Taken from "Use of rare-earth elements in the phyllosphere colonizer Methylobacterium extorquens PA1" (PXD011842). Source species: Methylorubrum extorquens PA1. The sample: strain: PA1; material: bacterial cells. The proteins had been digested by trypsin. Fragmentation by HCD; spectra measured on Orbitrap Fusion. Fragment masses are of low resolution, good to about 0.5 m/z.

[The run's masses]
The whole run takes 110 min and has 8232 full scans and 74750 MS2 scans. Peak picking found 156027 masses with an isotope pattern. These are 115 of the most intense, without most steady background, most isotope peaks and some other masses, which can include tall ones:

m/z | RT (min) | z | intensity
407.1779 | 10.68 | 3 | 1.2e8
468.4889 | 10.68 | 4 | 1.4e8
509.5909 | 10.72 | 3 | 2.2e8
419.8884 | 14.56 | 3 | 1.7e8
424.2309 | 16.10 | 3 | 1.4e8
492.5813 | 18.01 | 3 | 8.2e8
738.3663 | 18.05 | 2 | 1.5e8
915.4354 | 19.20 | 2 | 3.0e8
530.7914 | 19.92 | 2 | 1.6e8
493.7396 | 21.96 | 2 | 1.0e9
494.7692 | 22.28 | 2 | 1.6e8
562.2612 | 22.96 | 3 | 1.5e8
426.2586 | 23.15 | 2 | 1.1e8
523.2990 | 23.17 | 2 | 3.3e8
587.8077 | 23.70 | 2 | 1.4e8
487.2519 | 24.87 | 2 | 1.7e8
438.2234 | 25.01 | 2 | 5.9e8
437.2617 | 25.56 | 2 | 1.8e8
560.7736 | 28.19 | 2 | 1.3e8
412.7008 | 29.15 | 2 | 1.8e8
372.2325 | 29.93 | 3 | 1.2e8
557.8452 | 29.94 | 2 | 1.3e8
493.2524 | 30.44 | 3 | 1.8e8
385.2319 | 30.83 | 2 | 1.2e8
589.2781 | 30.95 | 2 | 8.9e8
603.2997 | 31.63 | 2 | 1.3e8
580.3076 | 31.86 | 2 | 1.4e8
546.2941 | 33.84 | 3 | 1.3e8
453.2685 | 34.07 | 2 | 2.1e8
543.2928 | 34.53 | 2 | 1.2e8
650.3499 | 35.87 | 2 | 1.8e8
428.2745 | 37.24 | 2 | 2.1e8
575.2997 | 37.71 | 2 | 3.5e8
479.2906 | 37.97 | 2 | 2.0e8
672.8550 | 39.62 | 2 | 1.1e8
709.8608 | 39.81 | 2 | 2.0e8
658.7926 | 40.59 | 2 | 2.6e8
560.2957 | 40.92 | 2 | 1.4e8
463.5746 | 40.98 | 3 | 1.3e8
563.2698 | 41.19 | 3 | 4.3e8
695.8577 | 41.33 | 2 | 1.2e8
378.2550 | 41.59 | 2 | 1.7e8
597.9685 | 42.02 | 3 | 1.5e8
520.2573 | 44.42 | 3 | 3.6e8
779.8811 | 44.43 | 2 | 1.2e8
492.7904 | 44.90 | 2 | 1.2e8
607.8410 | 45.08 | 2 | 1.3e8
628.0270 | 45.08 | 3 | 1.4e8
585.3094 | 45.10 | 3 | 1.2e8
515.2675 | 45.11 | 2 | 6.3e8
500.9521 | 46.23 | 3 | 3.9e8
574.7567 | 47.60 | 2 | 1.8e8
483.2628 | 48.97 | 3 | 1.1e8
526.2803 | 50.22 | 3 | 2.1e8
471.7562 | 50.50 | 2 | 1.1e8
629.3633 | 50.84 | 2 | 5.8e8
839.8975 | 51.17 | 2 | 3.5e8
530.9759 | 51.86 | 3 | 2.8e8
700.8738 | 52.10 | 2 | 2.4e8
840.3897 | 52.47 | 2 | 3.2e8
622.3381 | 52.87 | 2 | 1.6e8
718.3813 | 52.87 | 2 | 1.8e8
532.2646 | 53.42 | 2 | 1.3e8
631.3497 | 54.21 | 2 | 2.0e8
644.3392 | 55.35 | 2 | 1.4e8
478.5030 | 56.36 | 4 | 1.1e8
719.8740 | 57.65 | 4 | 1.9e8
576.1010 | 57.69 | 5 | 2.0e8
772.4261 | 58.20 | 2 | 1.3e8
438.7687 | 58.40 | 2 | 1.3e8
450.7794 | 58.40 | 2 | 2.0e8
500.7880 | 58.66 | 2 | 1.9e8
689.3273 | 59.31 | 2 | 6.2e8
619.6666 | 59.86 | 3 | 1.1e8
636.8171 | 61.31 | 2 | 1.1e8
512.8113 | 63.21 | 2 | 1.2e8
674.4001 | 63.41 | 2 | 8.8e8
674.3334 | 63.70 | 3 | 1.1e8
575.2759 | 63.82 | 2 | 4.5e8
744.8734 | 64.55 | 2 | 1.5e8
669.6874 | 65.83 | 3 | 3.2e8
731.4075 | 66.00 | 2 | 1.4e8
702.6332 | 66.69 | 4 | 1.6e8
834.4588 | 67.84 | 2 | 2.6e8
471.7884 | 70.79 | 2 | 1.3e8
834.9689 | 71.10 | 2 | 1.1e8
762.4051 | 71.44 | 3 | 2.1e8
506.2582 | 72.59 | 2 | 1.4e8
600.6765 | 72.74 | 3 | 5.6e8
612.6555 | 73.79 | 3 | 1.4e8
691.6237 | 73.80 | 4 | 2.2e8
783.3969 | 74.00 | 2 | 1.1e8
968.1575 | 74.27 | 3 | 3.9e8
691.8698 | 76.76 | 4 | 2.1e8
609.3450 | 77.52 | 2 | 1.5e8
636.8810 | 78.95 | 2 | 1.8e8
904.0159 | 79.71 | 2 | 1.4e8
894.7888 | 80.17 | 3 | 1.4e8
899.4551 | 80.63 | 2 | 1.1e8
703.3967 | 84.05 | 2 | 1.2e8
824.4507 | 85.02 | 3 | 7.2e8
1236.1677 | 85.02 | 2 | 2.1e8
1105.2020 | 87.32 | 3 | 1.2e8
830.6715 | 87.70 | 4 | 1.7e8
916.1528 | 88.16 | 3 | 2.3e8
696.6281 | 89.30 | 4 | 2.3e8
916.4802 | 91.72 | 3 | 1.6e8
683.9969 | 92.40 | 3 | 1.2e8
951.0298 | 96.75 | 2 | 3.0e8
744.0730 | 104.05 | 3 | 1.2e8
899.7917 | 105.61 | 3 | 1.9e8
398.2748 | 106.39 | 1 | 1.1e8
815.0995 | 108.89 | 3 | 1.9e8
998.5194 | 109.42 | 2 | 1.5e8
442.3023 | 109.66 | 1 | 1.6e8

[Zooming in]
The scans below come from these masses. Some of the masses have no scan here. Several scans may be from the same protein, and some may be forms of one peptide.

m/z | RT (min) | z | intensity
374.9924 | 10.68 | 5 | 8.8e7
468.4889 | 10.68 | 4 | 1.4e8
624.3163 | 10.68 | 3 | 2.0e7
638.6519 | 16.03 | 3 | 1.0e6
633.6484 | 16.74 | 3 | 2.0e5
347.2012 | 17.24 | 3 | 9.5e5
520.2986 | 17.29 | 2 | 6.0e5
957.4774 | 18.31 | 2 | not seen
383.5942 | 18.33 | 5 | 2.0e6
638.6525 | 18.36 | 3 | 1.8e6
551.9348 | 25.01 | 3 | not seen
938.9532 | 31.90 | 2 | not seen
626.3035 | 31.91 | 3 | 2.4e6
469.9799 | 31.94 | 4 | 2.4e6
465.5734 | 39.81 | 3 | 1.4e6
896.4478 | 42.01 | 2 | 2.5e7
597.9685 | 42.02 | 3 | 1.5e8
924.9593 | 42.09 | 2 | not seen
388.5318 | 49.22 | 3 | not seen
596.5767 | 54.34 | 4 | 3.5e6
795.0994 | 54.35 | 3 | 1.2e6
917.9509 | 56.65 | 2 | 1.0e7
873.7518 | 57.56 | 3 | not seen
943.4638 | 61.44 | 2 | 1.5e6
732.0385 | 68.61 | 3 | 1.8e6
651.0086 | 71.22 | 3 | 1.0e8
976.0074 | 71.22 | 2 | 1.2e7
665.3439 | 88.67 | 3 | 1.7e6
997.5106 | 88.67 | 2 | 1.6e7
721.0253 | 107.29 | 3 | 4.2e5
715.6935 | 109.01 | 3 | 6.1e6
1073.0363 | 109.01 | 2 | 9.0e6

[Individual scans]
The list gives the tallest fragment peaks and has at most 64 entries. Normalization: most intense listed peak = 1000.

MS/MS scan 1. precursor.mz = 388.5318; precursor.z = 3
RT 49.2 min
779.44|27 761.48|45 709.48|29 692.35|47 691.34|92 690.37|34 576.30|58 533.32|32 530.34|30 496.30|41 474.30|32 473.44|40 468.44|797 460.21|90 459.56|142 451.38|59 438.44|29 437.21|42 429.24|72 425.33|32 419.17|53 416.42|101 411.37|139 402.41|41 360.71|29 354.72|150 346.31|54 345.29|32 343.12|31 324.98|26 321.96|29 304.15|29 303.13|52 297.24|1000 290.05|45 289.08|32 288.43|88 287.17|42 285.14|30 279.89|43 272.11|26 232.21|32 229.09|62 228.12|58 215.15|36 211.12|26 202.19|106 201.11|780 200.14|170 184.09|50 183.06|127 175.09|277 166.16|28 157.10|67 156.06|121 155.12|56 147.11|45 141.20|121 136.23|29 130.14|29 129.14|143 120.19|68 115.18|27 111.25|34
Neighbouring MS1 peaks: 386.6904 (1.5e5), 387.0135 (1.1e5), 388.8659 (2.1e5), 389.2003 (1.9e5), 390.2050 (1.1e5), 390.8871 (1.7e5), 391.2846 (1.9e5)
Ion assignments:
ion	m/z
y1	175.09
y2	290.05
y4(2+)	297.24
y5(2+)	354.72
y6(2+)	411.37
y7(2+)	468.44
b2	229.09
b3	343.12
y4-18(2+)	288.43
y5-17	691.34
b2-18	211.12
a2	201.11
imm. F	120.19
y5-17 13C	692.35
What it could be: {"DINLDFRDR": 0.99}
Source protein: Phosphate ABC transporter ATP-binding protein (pstB, A0A1S1P803, Methylorubrum extorquens)

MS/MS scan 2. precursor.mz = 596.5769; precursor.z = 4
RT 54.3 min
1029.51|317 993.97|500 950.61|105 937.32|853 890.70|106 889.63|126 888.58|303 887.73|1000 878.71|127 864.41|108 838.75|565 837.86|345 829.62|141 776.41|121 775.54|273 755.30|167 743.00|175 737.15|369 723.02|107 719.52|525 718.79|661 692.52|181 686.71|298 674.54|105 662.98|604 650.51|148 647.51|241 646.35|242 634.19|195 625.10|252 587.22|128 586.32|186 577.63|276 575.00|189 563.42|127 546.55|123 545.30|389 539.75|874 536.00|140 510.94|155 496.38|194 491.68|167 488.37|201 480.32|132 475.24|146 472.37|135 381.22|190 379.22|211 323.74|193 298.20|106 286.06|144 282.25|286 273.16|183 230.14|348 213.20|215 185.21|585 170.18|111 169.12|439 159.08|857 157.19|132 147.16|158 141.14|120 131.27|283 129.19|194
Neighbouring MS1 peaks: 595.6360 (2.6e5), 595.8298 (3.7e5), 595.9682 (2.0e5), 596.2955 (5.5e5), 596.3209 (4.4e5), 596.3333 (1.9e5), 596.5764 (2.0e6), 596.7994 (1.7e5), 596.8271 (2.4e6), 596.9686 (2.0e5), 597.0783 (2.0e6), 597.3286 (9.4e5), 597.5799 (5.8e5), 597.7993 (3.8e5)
Ion assignments:
ion	m/z
y1	147.16
y5	488.37
y6	545.30
y6(2+)	273.16
y7	646.35
y7(2+)	323.74
y8	775.54
y14(2+)	737.15
y16(2+)	837.86
y17(2+)	887.73
y18(2+)	937.32
y19(2+)	993.97
y19(3+)	662.98
y20(2+)	1029.51
y20(3+)	686.71
y21(3+)	718.79
b2	159.08
b3	230.14
b2-18	141.14
y8 13C	776.41
What it could be: {"TGAPAIVVSDERDALLETGGGVKK": 0.99}
Source protein: Putative Nucleotidyl transferase (TK0001_0900, A0A2N9AJU3, Methylorubrum extorquens)

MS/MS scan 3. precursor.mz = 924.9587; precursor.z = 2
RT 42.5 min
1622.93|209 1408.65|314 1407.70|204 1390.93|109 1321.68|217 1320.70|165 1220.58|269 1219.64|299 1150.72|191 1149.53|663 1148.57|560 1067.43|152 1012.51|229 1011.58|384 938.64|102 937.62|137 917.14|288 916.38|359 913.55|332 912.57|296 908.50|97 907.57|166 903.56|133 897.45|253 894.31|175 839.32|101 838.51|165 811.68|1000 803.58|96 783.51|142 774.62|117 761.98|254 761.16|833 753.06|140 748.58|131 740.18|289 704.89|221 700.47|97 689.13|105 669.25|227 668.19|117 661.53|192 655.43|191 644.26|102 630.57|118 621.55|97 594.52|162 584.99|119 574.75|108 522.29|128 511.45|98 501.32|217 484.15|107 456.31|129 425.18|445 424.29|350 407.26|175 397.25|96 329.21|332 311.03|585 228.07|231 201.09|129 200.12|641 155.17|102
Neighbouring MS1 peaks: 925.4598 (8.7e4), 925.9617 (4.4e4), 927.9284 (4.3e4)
Ion assignments:
ion	m/z
y6	783.51
y7	912.57
y8	1011.58
y9	1148.57
y9(2+)	574.75
y10	1219.64
y11	1320.70
y12	1407.70
y13(2+)	761.16
y14(2+)	811.68
b2	228.07
b3	329.21
b8	838.51
b9	937.62
b4-18	424.29
b5-18	511.45
a2	200.12
a5	501.32
precursor-18(2+)	916.38
b8 13C	839.32
b9 13C	938.64
y8 13C	1012.51
y10 13C	1220.58
What it could be: {"(cam)-GITISTAHVEYETTNR": 0.60}
Source protein: Elongation factor Tu (tuf, A0AAX3WDS1, Methylorubrum extorquens), if the peptide is right

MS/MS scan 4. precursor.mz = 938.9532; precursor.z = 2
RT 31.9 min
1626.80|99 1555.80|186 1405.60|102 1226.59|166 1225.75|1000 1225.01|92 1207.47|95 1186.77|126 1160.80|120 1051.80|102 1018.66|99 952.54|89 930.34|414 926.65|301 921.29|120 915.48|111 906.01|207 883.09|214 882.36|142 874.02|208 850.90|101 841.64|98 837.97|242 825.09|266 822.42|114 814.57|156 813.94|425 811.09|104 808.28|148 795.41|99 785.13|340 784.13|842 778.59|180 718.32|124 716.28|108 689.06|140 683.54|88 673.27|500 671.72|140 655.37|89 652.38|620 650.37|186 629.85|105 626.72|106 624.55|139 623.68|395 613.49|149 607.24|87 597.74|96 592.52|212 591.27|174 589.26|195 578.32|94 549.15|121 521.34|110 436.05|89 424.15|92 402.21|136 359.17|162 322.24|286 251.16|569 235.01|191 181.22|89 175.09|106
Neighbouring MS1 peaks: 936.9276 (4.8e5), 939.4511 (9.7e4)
Ion assignments:
ion	m/z
y1	175.09
y3	359.17
y5	589.26
y6	718.32
y8	926.65
y9(2+)	521.34
y11	1225.75
y11(2+)	613.49
y14	1555.80
y14(2+)	778.59
y15	1626.80
y15(2+)	813.94
b2	251.16
b3	322.24
b6	652.38
b15(2+)	795.41
precursor-18(2+)	930.34
y11 13C	1226.59
What it could be: {"IHATNDPSDHAEMVAIR": 0.99}
Source protein: Nucleoside deaminase (KEC54_17360, A0AAX3W9W5, Methylorubrum extorquens)

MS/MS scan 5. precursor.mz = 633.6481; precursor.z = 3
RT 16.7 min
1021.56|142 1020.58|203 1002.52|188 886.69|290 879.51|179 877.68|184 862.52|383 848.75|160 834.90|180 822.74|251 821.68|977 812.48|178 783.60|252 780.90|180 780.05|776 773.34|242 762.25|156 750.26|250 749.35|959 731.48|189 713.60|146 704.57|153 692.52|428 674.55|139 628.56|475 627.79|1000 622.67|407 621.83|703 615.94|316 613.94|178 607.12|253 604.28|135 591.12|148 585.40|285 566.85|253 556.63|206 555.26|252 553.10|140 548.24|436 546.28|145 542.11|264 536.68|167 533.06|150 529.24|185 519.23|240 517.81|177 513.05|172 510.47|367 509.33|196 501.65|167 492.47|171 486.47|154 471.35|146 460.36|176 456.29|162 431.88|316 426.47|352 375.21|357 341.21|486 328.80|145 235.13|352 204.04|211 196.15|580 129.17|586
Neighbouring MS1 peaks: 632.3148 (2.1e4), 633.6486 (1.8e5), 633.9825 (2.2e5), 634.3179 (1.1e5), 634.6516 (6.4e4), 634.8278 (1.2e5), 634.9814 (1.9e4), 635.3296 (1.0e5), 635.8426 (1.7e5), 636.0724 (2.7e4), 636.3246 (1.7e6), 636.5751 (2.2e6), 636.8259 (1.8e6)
Ion assignments:
ion	m/z
y2	204.04
y3	341.21
y4	456.29
y5	555.26
y6	692.52
y7	749.35
y7(2+)	375.21
y8	862.52
y8(2+)	431.88
y10	1020.58
y13(2+)	704.57
y14(2+)	773.34
y15(2+)	821.68
y15(3+)	548.24
b7	879.51
b9(2+)	519.23
b11(2+)	604.28
b14(2+)	780.05
b15(2+)	848.75
y1-18	129.17
y10-18	1002.52
b13-18(2+)	713.60
b9-18(2+) or y10(2+)	510.47
precursor-18(3+)	627.79
y7 13C	750.26
y10 13C	1021.56
What it could be: {"(fo)-TKPHC(cam)NIGTIGHVDHGK": 0.35}
Source protein: Elongation factor Tu (tuf, A0AAX3WDS1, Methylorubrum extorquens), if the peptide is right

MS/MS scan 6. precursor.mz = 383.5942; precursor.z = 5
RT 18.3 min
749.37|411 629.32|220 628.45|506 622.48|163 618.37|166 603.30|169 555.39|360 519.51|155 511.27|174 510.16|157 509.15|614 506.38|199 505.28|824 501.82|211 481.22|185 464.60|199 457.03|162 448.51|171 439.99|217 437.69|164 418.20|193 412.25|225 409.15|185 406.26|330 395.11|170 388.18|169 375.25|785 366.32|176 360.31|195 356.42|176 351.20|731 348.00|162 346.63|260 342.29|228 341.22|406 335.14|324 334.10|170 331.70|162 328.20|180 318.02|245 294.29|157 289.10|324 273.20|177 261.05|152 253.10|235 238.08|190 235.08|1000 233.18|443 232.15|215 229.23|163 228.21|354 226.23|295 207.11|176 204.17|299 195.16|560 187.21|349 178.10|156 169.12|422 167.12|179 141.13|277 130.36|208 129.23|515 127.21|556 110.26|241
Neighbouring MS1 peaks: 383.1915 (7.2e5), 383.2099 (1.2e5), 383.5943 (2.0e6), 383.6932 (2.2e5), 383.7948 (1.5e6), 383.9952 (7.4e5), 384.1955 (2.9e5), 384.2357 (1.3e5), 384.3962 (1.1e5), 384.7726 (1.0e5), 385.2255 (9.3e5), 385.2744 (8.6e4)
Ion assignments:
ion	m/z
y2	204.17
y3	341.22
y5	555.39
y7	749.37
y7(2+)	375.25
b2	273.20
imm. H	110.26
What it could be: {"(carb)-TKPHC(cam)NIGTIGHVDHGK": 0.75, "TK(carb)PHC(cam)NIGTIGHVDHGK": 0.15}
Positional isomers that this scan does not fully resolve.
Source protein: Elongation factor Tu (tuf, A0AAX3WDS1, Methylorubrum extorquens)

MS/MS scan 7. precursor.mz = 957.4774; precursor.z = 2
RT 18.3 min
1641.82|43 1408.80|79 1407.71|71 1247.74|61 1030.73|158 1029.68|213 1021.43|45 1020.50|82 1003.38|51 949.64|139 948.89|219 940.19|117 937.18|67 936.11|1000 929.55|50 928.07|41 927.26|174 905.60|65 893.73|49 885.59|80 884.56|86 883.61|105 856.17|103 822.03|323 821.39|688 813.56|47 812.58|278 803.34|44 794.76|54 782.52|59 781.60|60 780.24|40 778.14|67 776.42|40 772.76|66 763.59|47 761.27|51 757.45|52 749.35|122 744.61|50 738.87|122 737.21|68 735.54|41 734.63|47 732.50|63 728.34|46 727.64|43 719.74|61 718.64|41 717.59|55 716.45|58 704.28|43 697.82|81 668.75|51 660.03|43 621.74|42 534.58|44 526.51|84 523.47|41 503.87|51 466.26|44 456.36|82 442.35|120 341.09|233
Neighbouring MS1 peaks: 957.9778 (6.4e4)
Ion assignments:
ion	m/z
y3	341.09
y4	456.36
y7	749.35
y10	1020.50
y12	1247.74
y13	1407.71
y13(2+)	704.28
y15	1641.82
y15(2+)	821.39
b15(2+)	856.17
y10-17	1003.38
y15-18(2+)	812.58
y10 13C	1021.43
What it could be: {"(carb)-TKPHC(cam)NIGTIGHVDHGK": 0.65, "TK(carb)PHC(cam)NIGTIGHVDHGK": 0.10}
Positional isomers that this scan does not fully resolve.
Source protein: Elongation factor Tu (tuf, A0AAX3WDS1, Methylorubrum extorquens), if the peptide is right

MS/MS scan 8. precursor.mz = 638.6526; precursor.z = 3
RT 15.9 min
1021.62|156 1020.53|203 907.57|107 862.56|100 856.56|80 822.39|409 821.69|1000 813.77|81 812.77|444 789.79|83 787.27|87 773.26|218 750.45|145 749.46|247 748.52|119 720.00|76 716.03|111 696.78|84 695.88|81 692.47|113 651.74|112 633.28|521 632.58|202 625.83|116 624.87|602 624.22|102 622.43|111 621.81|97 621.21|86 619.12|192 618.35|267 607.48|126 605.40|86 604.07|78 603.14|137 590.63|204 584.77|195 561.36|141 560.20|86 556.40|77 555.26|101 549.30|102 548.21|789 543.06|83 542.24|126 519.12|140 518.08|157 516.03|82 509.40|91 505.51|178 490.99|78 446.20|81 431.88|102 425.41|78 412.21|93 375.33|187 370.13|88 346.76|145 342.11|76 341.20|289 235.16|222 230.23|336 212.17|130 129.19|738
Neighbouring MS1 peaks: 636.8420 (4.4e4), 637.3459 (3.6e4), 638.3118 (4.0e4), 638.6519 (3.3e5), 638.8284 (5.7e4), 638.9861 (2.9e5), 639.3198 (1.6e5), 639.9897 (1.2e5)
Ion assignments:
ion	m/z
y3	341.20
y5	555.26
y6	692.47
y6(2+)	346.76
y7	749.46
y7(2+)	375.33
y8	862.56
y8(2+)	431.88
y10	1020.53
y12(2+)	624.22
y14(2+)	773.26
y15(2+)	821.69
y15(3+)	548.21
b3	370.13
b14(2+)	787.27
y1-18	129.19
y7 13C	750.45
y10 13C	1021.62
What it could be: {"TK(carb)PHC(cam)NIGTIGHVDHGK": 0.15, "(carb)-TKPHC(cam)NIGTIGHVDHGK": 0.15}
Positional isomers that this scan does not fully resolve.
Source protein: Elongation factor Tu (tuf, A0AAX3WDS1, Methylorubrum extorquens), if the peptide is right

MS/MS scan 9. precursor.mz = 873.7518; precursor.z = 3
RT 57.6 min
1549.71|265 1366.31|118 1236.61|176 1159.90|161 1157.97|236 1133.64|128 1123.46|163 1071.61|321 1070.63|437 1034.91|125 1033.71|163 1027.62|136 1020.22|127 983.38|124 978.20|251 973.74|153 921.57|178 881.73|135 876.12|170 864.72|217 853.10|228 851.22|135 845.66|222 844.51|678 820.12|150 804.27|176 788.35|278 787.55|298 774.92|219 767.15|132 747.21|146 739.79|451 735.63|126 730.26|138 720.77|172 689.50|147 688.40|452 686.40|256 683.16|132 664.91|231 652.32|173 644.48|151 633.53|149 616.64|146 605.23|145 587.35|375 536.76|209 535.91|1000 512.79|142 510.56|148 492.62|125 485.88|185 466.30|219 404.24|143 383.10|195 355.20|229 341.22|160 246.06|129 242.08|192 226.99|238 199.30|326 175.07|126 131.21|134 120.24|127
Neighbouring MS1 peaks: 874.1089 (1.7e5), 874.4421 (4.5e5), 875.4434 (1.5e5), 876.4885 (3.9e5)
Ion assignments:
ion	m/z
y1	175.07
y5	587.35
y6	688.40
y7	787.55
y8	844.51
y10	1070.63
y10(2+)	535.91
b2	242.08
b9	1033.71
b13(2+)	739.79
b14(2+)	774.92
y6 13C	689.50
y8 13C	845.66
b9 13C	1034.91
y10 13C	1071.61
What it could be: {"LQASGYHYLVTEDAPEGVTPDEAR selected as M+1": 0.90}
Source protein: GSCFA domain protein (Mchl_2879, B7KQF4, Methylorubrum extorquens)

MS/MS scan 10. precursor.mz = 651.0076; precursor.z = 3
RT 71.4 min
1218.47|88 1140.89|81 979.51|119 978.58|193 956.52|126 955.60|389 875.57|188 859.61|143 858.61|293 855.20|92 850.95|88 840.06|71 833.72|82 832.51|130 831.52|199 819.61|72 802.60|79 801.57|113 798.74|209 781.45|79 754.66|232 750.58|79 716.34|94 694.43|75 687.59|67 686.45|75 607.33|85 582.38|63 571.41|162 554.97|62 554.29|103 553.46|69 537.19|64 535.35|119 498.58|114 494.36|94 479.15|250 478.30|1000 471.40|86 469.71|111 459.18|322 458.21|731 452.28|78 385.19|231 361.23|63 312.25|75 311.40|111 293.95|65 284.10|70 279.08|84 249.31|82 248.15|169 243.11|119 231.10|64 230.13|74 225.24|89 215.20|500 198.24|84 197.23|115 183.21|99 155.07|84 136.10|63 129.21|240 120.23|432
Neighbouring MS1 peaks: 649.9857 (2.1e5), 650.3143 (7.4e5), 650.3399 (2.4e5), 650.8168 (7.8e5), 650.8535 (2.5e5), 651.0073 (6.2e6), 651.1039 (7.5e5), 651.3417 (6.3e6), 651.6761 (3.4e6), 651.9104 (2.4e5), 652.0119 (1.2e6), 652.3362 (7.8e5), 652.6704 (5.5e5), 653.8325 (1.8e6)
Ion assignments:
ion	m/z
y2	248.15
y3	361.23
y4	458.21
y6	686.45
y7	801.57
y8	858.61
y9	955.60
y9(2+)	478.30
y14(2+)	798.74
y15(2+)	855.20
b2	243.11
y1-18	129.21
y2-18	230.13
b2-18	225.24
b6-18	716.34
b7-18	831.52
a2	215.20
b5-17 or y5-17	554.29
y5 or b5	571.41
imm. F	120.23
imm. Y	136.10
b7-18 13C	832.51
y8 13C	859.61
y9 13C	956.52
What it could be: {"ELLSKYDFPGDDIPITK": 0.99}
Source protein: Elongation factor Tu (tuf, A0AAX3WDS1, Methylorubrum extorquens)

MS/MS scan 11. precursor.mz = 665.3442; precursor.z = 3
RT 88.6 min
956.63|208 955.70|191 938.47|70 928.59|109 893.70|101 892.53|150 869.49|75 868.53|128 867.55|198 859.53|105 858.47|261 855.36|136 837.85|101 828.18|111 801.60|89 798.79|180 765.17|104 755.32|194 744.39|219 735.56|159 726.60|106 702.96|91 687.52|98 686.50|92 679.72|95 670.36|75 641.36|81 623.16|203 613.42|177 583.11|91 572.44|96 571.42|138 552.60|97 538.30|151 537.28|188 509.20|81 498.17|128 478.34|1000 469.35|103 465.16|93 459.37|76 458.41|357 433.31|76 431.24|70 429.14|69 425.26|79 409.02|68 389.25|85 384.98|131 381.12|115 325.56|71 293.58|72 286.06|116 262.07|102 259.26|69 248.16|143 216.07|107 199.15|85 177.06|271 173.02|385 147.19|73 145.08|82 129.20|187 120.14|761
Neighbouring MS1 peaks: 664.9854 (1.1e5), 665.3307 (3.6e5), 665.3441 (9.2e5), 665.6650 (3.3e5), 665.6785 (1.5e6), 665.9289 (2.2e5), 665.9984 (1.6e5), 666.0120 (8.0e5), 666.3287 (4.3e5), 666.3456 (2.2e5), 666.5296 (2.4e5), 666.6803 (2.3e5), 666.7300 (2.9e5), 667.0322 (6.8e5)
Compared with scan 10, the neutral mass is about 43.01 Da heavier. The peaks in common include that scan's y4, y6, y7, y8, y9, y9(2+), y14(2+) and y15(2+). Shifted by that mass: scan 10's b2 to 286.06.
Ion assignments:
ion	m/z
y1	147.19
y2	248.16
y4	458.41
y5	571.42
y6	686.50
y7	801.60
y8	858.47
y9	955.70
y9(2+)	478.34
y13(2+)	755.32
y14(2+)	798.79
y15(2+)	855.36
b1	173.02
b2	286.06
b6(2+)	389.25
b7	892.53
y1-18	129.20
y9-17	938.47
a1	145.08
imm. F	120.14
y4 13C	459.37
y8 13C	859.53
b7 13C	893.70
What it could be: {"(carb)-ELLSKYDFPGDDIPITK": 0.90}
Source protein: Elongation factor Tu (tuf, A0AAX3WDS1, Methylorubrum extorquens)

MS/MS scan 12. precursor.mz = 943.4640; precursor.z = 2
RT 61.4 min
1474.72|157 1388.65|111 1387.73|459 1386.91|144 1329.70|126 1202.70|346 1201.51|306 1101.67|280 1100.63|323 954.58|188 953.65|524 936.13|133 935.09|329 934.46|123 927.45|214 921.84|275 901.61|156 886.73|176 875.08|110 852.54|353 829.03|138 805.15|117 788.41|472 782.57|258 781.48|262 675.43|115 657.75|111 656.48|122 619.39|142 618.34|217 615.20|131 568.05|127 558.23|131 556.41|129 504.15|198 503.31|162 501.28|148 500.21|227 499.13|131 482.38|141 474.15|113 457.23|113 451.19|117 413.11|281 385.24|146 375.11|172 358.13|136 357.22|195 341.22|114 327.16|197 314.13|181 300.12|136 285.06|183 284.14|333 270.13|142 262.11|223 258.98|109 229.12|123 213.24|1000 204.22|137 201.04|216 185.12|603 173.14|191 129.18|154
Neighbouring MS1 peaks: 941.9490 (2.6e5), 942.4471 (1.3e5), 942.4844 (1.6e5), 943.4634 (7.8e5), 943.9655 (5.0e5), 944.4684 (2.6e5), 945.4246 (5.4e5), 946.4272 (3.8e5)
Ion assignments:
ion	m/z
y2	262.11
y3	375.11
y4	503.31
y5	618.34
y6	781.48
y7	852.54
y8	953.65
y9	1100.63
y10	1201.51
y12	1329.70
y13	1386.91
b2	213.24
b3	284.14
b4	413.11
b5	500.21
y1-18	129.18
y3-18	357.22
b5-18	482.38
a2	185.12
a4	385.24
precursor-18(2+)	934.46
y8 13C	954.58
y9 13C	1101.67
What it could be: {"VLAESGGATFTAYDQIDK": 0.99}
Source protein: Elongation factor Tu (tuf, A0AAX3WDS1, Methylorubrum extorquens)

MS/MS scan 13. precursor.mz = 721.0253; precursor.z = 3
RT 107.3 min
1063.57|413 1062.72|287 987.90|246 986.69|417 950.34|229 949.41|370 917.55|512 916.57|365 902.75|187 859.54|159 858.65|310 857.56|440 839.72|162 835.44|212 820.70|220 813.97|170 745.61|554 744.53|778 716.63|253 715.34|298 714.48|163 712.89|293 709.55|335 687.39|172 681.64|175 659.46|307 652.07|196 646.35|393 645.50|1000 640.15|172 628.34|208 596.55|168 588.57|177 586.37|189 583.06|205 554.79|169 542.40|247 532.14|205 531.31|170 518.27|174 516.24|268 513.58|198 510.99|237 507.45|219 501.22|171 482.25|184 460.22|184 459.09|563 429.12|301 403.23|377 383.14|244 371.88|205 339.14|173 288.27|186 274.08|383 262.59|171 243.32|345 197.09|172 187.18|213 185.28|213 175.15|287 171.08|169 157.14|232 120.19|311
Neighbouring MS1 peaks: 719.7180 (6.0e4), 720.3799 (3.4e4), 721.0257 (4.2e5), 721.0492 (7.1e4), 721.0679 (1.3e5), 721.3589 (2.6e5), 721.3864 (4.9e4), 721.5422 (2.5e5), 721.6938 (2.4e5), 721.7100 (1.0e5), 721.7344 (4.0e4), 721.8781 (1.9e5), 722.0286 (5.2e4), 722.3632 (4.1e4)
Ion assignments:
ion	m/z
y1	175.15
y2	274.08
y3	403.23
y4	516.24
y5	645.50
y6	744.53
y7	857.56
y8	986.69
b8	949.41
b9(2+)	532.14
b10(2+)	588.57
b12(2+)	709.55
y1-18	157.14
y5-17	628.34
b2-18	197.09
a2	187.18
precursor-18(3+)	715.34
y5 13C	646.35
y7 13C	858.65
b8 13C	950.34
What it could be: {"VDM(ox)VDDEELLELVELEVR": 0.99}
Source protein: Elongation factor Tu (tuf, A0AAX3WDS1, Methylorubrum extorquens)

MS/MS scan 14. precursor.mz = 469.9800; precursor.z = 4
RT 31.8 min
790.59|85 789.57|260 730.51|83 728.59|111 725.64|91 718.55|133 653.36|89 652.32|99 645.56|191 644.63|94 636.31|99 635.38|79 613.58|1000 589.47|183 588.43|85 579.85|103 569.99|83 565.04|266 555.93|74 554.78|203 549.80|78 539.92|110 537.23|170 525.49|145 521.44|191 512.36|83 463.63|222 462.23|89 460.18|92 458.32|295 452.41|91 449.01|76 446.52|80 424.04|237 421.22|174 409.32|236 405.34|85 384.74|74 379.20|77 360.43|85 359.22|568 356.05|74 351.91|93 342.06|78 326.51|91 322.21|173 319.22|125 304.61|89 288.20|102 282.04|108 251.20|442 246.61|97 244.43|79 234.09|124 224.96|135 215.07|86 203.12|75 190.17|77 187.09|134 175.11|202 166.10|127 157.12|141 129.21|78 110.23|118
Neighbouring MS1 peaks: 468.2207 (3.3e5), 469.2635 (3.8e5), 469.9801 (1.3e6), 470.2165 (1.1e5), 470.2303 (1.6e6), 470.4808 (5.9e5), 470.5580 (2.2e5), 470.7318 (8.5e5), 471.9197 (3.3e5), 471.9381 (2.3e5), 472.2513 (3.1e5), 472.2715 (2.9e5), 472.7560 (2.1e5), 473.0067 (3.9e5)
Same neutral mass as scan 4, in a different charge state and at about the same time. Shared peaks include scan 4's b3, b6, y1, y3, y5, y6, y9(2+) and y11(2+).
Ion assignments:
ion	m/z
y1	175.11
y2	288.20
y3	359.22
y4	458.32
y5	589.47
y6	718.55
y7	789.57
y9(2+)	521.44
y10(2+)	565.04
y11(2+)	613.58
b2	251.20
b3	322.21
b5	537.23
b6	652.32
y1-18	157.12
b6-17	635.38
imm. H	110.23
y7 13C	790.59
What it could be: {"IHATNDPSDHAEMVAIR": 0.99}
Source protein: Nucleoside deaminase (KEC54_17360, A0AAX3W9W5, Methylorubrum extorquens)

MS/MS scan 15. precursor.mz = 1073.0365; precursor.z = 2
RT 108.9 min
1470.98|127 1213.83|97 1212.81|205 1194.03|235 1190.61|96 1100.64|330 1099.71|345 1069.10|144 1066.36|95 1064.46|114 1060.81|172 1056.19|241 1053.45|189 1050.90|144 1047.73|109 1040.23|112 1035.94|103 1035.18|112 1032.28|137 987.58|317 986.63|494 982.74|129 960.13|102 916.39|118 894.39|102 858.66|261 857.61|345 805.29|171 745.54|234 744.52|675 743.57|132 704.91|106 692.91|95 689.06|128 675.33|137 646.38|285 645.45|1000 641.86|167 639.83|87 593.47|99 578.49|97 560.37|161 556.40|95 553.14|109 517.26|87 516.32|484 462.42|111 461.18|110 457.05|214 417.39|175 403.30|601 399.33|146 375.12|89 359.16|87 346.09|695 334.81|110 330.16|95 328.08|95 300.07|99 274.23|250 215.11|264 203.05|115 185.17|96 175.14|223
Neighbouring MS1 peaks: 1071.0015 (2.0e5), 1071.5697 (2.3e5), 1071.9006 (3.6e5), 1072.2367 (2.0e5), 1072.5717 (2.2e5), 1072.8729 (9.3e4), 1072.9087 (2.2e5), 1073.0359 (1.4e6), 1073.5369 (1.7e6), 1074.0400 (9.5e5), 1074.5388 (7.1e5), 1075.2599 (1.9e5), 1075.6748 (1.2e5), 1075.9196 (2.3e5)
Compared with scan 13, this peptide measures about 16.00 Da lighter. The peaks in common include scan 13's y1, y2, y3, y4, y5, y6, y7 and y8.
Ion assignments:
ion	m/z
y1	175.14
y2	274.23
y3	403.30
y4	516.32
y5	645.45
y6	744.52
y7	857.61
y8	986.63
y9	1099.71
y10	1212.81
y12	1470.98
b2	215.11
b3	346.09
b5	560.37
b6	675.33
y4 13C	517.26
y5 13C	646.38
y6 13C	745.54
y8 13C	987.58
y10 13C	1213.83
What it could be: {"VDMVDDEELLELVELEVR": 0.99}
Source protein: Elongation factor Tu (tuf, A0AAX3WDS1, Methylorubrum extorquens)

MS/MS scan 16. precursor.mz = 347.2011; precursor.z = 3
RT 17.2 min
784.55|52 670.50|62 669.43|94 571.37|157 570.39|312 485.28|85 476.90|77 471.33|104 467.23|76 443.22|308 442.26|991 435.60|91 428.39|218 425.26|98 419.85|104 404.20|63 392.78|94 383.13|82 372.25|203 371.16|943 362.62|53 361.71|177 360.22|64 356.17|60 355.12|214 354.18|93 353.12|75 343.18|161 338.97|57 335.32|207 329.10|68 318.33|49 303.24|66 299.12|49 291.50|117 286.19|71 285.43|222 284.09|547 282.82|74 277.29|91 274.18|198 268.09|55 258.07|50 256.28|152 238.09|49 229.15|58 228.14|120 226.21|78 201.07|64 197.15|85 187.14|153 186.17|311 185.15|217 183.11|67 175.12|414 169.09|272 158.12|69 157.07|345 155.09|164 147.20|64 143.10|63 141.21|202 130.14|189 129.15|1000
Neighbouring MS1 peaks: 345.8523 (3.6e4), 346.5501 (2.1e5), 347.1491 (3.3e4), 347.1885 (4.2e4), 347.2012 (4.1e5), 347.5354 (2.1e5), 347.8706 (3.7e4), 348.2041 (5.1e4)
Ion assignments:
ion	m/z
y1	175.12
y2	274.18
y4	442.26
y5	570.39
y7	784.55
y7(2+)	392.78
y8(2+)	428.39
y9(2+)	476.90
b2	185.15
y3-17	354.18
y4-17	425.26
b3-18	238.09
b4-18	353.12
a3	228.14
a4	343.18
a2 or y1-18	157.07
y3(2+) or b4(2+)	186.17
b7(2+) or y6(2+)	335.32
b4 or y3	371.16
y6 or b7	669.43
y4 13C	443.22
y5 13C	571.37
What it could be: {"SPADVKAPVR": 0.99}
Source protein: Phosphate ABC transporter ATP-binding protein (pstB, A0A1S1P803, Methylorubrum extorquens)

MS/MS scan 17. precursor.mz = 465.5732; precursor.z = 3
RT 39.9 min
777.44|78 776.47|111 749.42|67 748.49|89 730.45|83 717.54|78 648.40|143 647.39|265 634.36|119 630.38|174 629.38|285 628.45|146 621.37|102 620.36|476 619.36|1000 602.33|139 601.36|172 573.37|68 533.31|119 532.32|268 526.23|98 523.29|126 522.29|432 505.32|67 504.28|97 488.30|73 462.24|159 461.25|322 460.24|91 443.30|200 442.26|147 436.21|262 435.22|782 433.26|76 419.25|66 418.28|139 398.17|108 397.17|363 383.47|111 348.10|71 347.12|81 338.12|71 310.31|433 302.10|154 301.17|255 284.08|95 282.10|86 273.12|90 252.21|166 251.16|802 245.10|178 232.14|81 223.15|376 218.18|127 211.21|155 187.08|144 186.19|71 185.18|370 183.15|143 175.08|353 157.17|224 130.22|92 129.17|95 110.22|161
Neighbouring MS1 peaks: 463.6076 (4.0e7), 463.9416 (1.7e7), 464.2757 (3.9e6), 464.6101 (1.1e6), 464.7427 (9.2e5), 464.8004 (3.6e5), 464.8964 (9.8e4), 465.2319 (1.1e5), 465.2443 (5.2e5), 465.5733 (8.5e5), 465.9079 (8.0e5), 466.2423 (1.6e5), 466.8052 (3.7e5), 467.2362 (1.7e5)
Ion assignments:
ion	m/z
y1	175.08
y2	338.12
y3	435.22
y3(2+)	218.18
y4	522.29
y5	619.36
y5(2+)	310.31
b2	251.16
b4	461.25
b5	532.32
b6	647.39
b7	776.47
b4-18	443.30
a2	223.15
a4	433.26
y4-18 or a5	504.28
y11(2+) or b6-18	629.38
y3 13C	436.21
y4 13C	523.29
b5 13C	533.31
y5 13C	620.36
b6 13C	648.40
What it could be: {"HLPLADEPSPYR": 0.99}
Source protein: Nucleoside deaminase (KEC54_17360, A0AAX3W9W5, Methylorubrum extorquens)

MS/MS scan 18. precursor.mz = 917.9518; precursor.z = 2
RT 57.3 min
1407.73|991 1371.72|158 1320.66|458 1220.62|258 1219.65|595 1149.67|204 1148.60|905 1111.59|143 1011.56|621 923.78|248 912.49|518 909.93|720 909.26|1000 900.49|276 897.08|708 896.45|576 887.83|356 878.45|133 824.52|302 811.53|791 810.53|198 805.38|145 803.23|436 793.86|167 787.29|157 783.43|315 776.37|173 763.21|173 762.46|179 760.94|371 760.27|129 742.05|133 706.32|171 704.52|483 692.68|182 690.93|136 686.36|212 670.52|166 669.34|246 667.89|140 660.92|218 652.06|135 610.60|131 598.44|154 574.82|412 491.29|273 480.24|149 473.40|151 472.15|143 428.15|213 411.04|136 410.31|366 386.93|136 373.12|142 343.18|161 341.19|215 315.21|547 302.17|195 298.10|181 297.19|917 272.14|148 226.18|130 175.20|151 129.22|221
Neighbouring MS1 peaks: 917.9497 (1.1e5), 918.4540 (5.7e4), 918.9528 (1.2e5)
Ion assignments:
ion	m/z
y1	175.20
y4	491.29
y6	783.43
y7	912.49
y8	1011.56
y9	1148.60
y9(2+)	574.82
y10	1219.65
y10(2+)	610.60
y11	1320.66
y11(2+)	660.92
y12	1407.73
y12(2+)	704.52
y13(2+)	760.94
y14(2+)	811.53
b3	315.21
b8	824.52
y2-17	272.14
y4-18	473.40
y11-18(2+)	652.06
b3-18	297.19
b4-18	410.31
b6-18	598.44
b7-18	669.34
precursor-18(2+)	909.26
y9 13C	1149.67
y10 13C	1220.62
What it could be: {"(carb)-GITISTAHVEYETTNR": 0.80}
Source protein: Elongation factor Tu (tuf, A0AAX3WDS1, Methylorubrum extorquens), if the peptide is right

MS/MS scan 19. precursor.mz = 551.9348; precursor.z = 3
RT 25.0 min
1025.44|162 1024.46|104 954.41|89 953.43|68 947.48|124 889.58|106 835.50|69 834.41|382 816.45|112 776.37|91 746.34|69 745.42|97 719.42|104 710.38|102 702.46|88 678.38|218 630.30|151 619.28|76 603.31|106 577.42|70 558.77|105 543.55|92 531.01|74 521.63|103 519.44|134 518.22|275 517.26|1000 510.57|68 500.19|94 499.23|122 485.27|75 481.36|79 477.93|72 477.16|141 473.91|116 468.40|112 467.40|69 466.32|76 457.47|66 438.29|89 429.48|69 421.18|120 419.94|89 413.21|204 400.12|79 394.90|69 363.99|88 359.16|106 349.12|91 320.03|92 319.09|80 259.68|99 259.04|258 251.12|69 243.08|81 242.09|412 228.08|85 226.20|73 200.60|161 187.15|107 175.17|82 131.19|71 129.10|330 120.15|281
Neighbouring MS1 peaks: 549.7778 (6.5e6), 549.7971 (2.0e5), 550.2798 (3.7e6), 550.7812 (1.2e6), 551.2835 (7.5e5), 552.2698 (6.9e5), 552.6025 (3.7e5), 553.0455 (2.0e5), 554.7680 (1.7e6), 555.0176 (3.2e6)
Ion assignments:
ion	m/z
y1	175.17
y3	349.12
y5	517.26
y6	630.30
y8	816.45
y11(2+)	558.77
y14(2+)	702.46
b2	251.12
b4	481.36
b7	710.38
b8(2+)	419.94
b9	953.43
b9(2+)	477.16
b10	1024.46
y5-18	499.23
b9-18(2+)	468.40
y5 13C	518.22
What it could be: {"HLTEGGDQDALPASSR": 0.99}
Source protein: GSCFA domain protein (Mchl_2879, B7KQF4, Methylorubrum extorquens)

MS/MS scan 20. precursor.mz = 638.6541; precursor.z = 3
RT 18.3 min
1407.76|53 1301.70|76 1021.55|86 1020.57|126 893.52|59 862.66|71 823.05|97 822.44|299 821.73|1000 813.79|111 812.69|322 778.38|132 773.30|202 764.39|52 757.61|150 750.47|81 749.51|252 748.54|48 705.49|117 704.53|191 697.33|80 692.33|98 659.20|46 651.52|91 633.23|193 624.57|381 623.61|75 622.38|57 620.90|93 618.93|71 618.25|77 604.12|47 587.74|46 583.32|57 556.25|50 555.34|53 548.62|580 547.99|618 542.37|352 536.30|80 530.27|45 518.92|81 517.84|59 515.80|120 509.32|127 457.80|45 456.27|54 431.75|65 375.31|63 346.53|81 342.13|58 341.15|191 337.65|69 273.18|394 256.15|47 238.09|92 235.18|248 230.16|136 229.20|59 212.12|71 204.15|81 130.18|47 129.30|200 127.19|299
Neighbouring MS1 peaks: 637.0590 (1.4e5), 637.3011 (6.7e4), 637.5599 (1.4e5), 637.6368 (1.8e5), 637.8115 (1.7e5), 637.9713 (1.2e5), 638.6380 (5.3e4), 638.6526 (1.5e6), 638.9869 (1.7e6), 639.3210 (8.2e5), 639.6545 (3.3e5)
Ion assignments:
ion	m/z
y2	204.15
y3	341.15
y4	456.27
y5	555.34
y6	692.33
y7	749.51
y7(2+)	375.31
y8(2+)	431.75
y10	1020.57
y12(2+)	624.57
y13	1407.76
y13(2+)	704.53
y14(2+)	773.30
y14(3+)	515.80
y15(2+)	821.73
y15(3+)	547.99
b2	273.18
b10(2+)	583.32
y15-18(2+)	812.69
b2-17	256.15
b9-18(2+)	517.84
b14-18(2+)	778.38
y7 13C	750.47
y10 13C	1021.55
What it could be: {"TK(carb)PHC(cam)NIGTIGHVDHGK": 0.50, "(carb)-TKPHC(cam)NIGTIGHVDHGK": 0.30}
Positional isomers that this scan does not fully resolve.
Source protein: Elongation factor Tu (tuf, A0AAX3WDS1, Methylorubrum extorquens), if the peptide is right

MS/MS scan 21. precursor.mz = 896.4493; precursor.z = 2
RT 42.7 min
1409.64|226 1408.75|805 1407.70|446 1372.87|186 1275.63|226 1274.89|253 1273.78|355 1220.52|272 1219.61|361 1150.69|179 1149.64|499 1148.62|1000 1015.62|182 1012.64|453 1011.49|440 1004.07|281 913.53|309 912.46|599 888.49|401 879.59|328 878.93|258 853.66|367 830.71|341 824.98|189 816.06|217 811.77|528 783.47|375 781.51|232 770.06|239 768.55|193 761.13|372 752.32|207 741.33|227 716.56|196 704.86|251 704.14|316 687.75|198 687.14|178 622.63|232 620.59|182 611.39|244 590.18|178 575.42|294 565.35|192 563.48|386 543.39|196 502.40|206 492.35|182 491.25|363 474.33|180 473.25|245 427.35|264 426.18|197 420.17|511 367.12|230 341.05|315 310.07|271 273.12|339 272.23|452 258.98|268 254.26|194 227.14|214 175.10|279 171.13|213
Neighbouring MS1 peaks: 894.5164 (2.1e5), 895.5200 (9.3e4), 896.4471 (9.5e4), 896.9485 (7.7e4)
Ion assignments:
ion	m/z
y1	175.10
y4	491.25
y6	783.47
y7	912.46
y8	1011.49
y9	1148.62
y10	1219.61
y12	1407.70
y13(2+)	761.13
y14(2+)	811.77
b2	171.13
b3	272.23
b8	781.51
y4-18	473.25
b3-18	254.26
y7 13C	913.53
y9 13C	1149.64
y10 13C	1220.52
What it could be: {"GITISTAHVEYETTNR": 0.99}
Source protein: Elongation factor Tu (tuf, A0AAX3WDS1, Methylorubrum extorquens)

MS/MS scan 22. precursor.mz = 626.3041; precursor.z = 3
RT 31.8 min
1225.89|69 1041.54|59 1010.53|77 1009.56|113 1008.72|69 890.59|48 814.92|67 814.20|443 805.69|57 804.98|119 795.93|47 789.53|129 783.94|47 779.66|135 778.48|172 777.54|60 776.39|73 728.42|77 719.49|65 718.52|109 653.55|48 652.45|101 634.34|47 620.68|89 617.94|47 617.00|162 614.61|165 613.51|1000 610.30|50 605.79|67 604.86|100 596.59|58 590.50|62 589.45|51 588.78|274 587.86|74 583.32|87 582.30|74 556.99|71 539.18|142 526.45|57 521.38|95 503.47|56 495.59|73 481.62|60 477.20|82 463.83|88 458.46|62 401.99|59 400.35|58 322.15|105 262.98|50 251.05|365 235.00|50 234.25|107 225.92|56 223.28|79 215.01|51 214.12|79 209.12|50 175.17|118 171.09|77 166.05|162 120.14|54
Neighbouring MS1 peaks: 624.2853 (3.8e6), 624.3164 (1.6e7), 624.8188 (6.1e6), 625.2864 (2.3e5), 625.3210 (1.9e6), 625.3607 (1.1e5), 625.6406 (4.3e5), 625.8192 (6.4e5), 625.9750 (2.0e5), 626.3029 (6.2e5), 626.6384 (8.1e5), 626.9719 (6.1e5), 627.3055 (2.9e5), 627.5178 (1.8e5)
The same neutral mass as scan 14, in a different charge state and at about the same time. Recurring here: scan 14's b6, y1, y4, y5, y6, y7, y9(2+) and y11(2+).
Ion assignments:
ion	m/z
y1	175.17
y4	458.46
y5	589.45
y6	718.52
y7	789.53
y8(2+)	463.83
y9	1041.54
y9(2+)	521.38
y11(2+)	613.51
y14(2+)	778.48
y15(2+)	814.20
y16(3+)	588.78
b2	251.05
b3	322.15
b6	652.45
y15-18(2+)	804.98
b6-18	634.34
a2	223.28
precursor-18(3+)	620.68
b6 13C	653.55
y6 13C	719.49
What it could be: {"IHATNDPSDHAEMVAIR": 0.99}
Source protein: Nucleoside deaminase (KEC54_17360, A0AAX3W9W5, Methylorubrum extorquens)

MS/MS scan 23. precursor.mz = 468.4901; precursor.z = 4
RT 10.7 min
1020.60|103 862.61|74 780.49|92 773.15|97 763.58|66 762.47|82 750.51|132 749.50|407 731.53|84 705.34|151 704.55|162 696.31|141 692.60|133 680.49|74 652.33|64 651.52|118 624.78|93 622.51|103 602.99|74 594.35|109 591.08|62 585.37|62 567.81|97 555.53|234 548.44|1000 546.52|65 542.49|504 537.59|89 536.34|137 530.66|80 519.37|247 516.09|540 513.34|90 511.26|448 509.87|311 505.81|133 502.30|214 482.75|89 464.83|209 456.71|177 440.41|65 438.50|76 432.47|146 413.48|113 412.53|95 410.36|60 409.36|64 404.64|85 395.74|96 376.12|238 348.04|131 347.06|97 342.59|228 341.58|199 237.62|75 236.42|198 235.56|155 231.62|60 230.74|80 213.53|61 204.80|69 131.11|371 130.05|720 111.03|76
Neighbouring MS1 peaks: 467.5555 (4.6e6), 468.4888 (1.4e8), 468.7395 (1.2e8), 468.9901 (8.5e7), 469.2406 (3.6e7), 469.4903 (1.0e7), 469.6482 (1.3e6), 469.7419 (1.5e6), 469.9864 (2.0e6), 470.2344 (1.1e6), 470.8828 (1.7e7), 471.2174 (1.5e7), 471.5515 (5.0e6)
Ion assignments:
ion	m/z
y3	341.58
y5	555.53
y6	692.60
y6(2+)	347.06
y7	749.50
y8	862.61
y9(2+)	482.75
y10	1020.60
y10(2+)	511.26
y12(2+)	624.78
y13(2+)	704.55
y14(2+)	773.15
y4-18	438.50
y7-18	731.53
y7 13C	750.51
What it could be: {"TKPHC(cam)NIGTIGHVDHGK": 0.99}
Source protein: Elongation factor Tu (tuf, A0AAX3WDS1, Methylorubrum extorquens)

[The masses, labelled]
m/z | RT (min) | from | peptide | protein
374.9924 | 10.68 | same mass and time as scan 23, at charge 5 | TKPHC(cam)NIGTIGHVDHGK | tuf
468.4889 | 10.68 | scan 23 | TKPHC(cam)NIGTIGHVDHGK | tuf
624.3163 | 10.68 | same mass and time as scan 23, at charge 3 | TKPHC(cam)NIGTIGHVDHGK | tuf
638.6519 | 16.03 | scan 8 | TK(carb)PHC(cam)NIGTIGHVDHGK (only a guess) | tuf, if the peptide is right
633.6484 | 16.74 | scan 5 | (fo)-TKPHC(cam)NIGTIGHVDHGK (only a guess) | tuf, if the peptide is right
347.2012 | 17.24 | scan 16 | SPADVKAPVR | pstB
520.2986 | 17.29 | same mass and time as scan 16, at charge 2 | SPADVKAPVR | pstB
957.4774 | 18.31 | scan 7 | (carb)-TKPHC(cam)NIGTIGHVDHGK (uncertain) | tuf, if the peptide is right
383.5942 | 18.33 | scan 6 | (carb)-TKPHC(cam)NIGTIGHVDHGK (site uncertain) | tuf
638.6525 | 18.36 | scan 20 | TK(carb)PHC(cam)NIGTIGHVDHGK (only a guess) | tuf, if the peptide is right
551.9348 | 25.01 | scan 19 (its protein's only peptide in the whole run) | HLTEGGDQDALPASSR | GSCFA domain protein (B7KQF4) (rests on one peptide)
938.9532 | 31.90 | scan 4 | IHATNDPSDHAEMVAIR | Nucleoside deaminase (A0AAX3W9W5)
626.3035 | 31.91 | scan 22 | IHATNDPSDHAEMVAIR | Nucleoside deaminase (A0AAX3W9W5)
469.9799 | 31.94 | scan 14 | IHATNDPSDHAEMVAIR | Nucleoside deaminase (A0AAX3W9W5)
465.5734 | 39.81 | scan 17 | HLPLADEPSPYR | Nucleoside deaminase (A0AAX3W9W5)
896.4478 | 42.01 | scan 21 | GITISTAHVEYETTNR | tuf
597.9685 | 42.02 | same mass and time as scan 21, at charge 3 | GITISTAHVEYETTNR | tuf
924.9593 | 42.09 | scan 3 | (cam)-GITISTAHVEYETTNR (uncertain) | tuf, if the peptide is right
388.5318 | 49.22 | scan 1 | DINLDFRDR | pstB
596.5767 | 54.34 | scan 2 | TGAPAIVVSDERDALLETGGGVKK | Putative Nucleotidyl transferase (A0A2N9AJU3)
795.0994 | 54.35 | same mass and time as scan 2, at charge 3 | TGAPAIVVSDERDALLETGGGVKK | Putative Nucleotidyl transferase (A0A2N9AJU3)
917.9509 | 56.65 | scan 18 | (carb)-GITISTAHVEYETTNR (uncertain) | tuf, if the peptide is right
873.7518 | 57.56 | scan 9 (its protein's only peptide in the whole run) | LQASGYHYLVTEDAPEGVTPDEAR selected as M+1 | GSCFA domain protein (B7KQF4) (rests on one peptide)
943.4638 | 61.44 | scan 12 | VLAESGGATFTAYDQIDK | tuf
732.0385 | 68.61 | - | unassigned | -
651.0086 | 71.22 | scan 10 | ELLSKYDFPGDDIPITK | tuf
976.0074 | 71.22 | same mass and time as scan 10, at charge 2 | ELLSKYDFPGDDIPITK | tuf
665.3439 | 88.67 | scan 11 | (carb)-ELLSKYDFPGDDIPITK | tuf
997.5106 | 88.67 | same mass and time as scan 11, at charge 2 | (carb)-ELLSKYDFPGDDIPITK | tuf
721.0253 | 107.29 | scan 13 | VDM(ox)VDDEELLELVELEVR | tuf
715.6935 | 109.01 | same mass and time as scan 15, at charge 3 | VDMVDDEELLELVELEVR | tuf
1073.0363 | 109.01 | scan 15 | VDMVDDEELLELVELEVR | tuf

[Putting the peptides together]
- Scans 1 and 16: 2 peptides of Phosphate ABC transporter ATP-binding protein (pstB, A0A1S1P803, Methylorubrum extorquens). These scans cover residues 15-24 and 42-50 of its 271 residues.
- Scans 4, 14, 17 and 22: 2 peptides of Nucleoside deaminase (KEC54_17360, A0AAX3W9W5, Methylorubrum extorquens). These scans cover residues 44-60 and 134-145 of its 153 residues.
- Scans 6, 10, 11, 12, 13, 15, 21 and 23: 5 peptides of Elongation factor Tu (tuf, A0AAX3WDS1, Methylorubrum extorquens). These scans cover residues 9-25, 35-52, 60-75 and 138-172 of its 396 residues. Scans 3, 5, 7, 8, 18 and 20 may belong here too.
- Scans 9 and 19: 2 peptides of GSCFA domain protein (Mchl_2879, B7KQF4, Methylorubrum extorquens). These scans cover residues 65-88 and 322-337 of its 398 residues.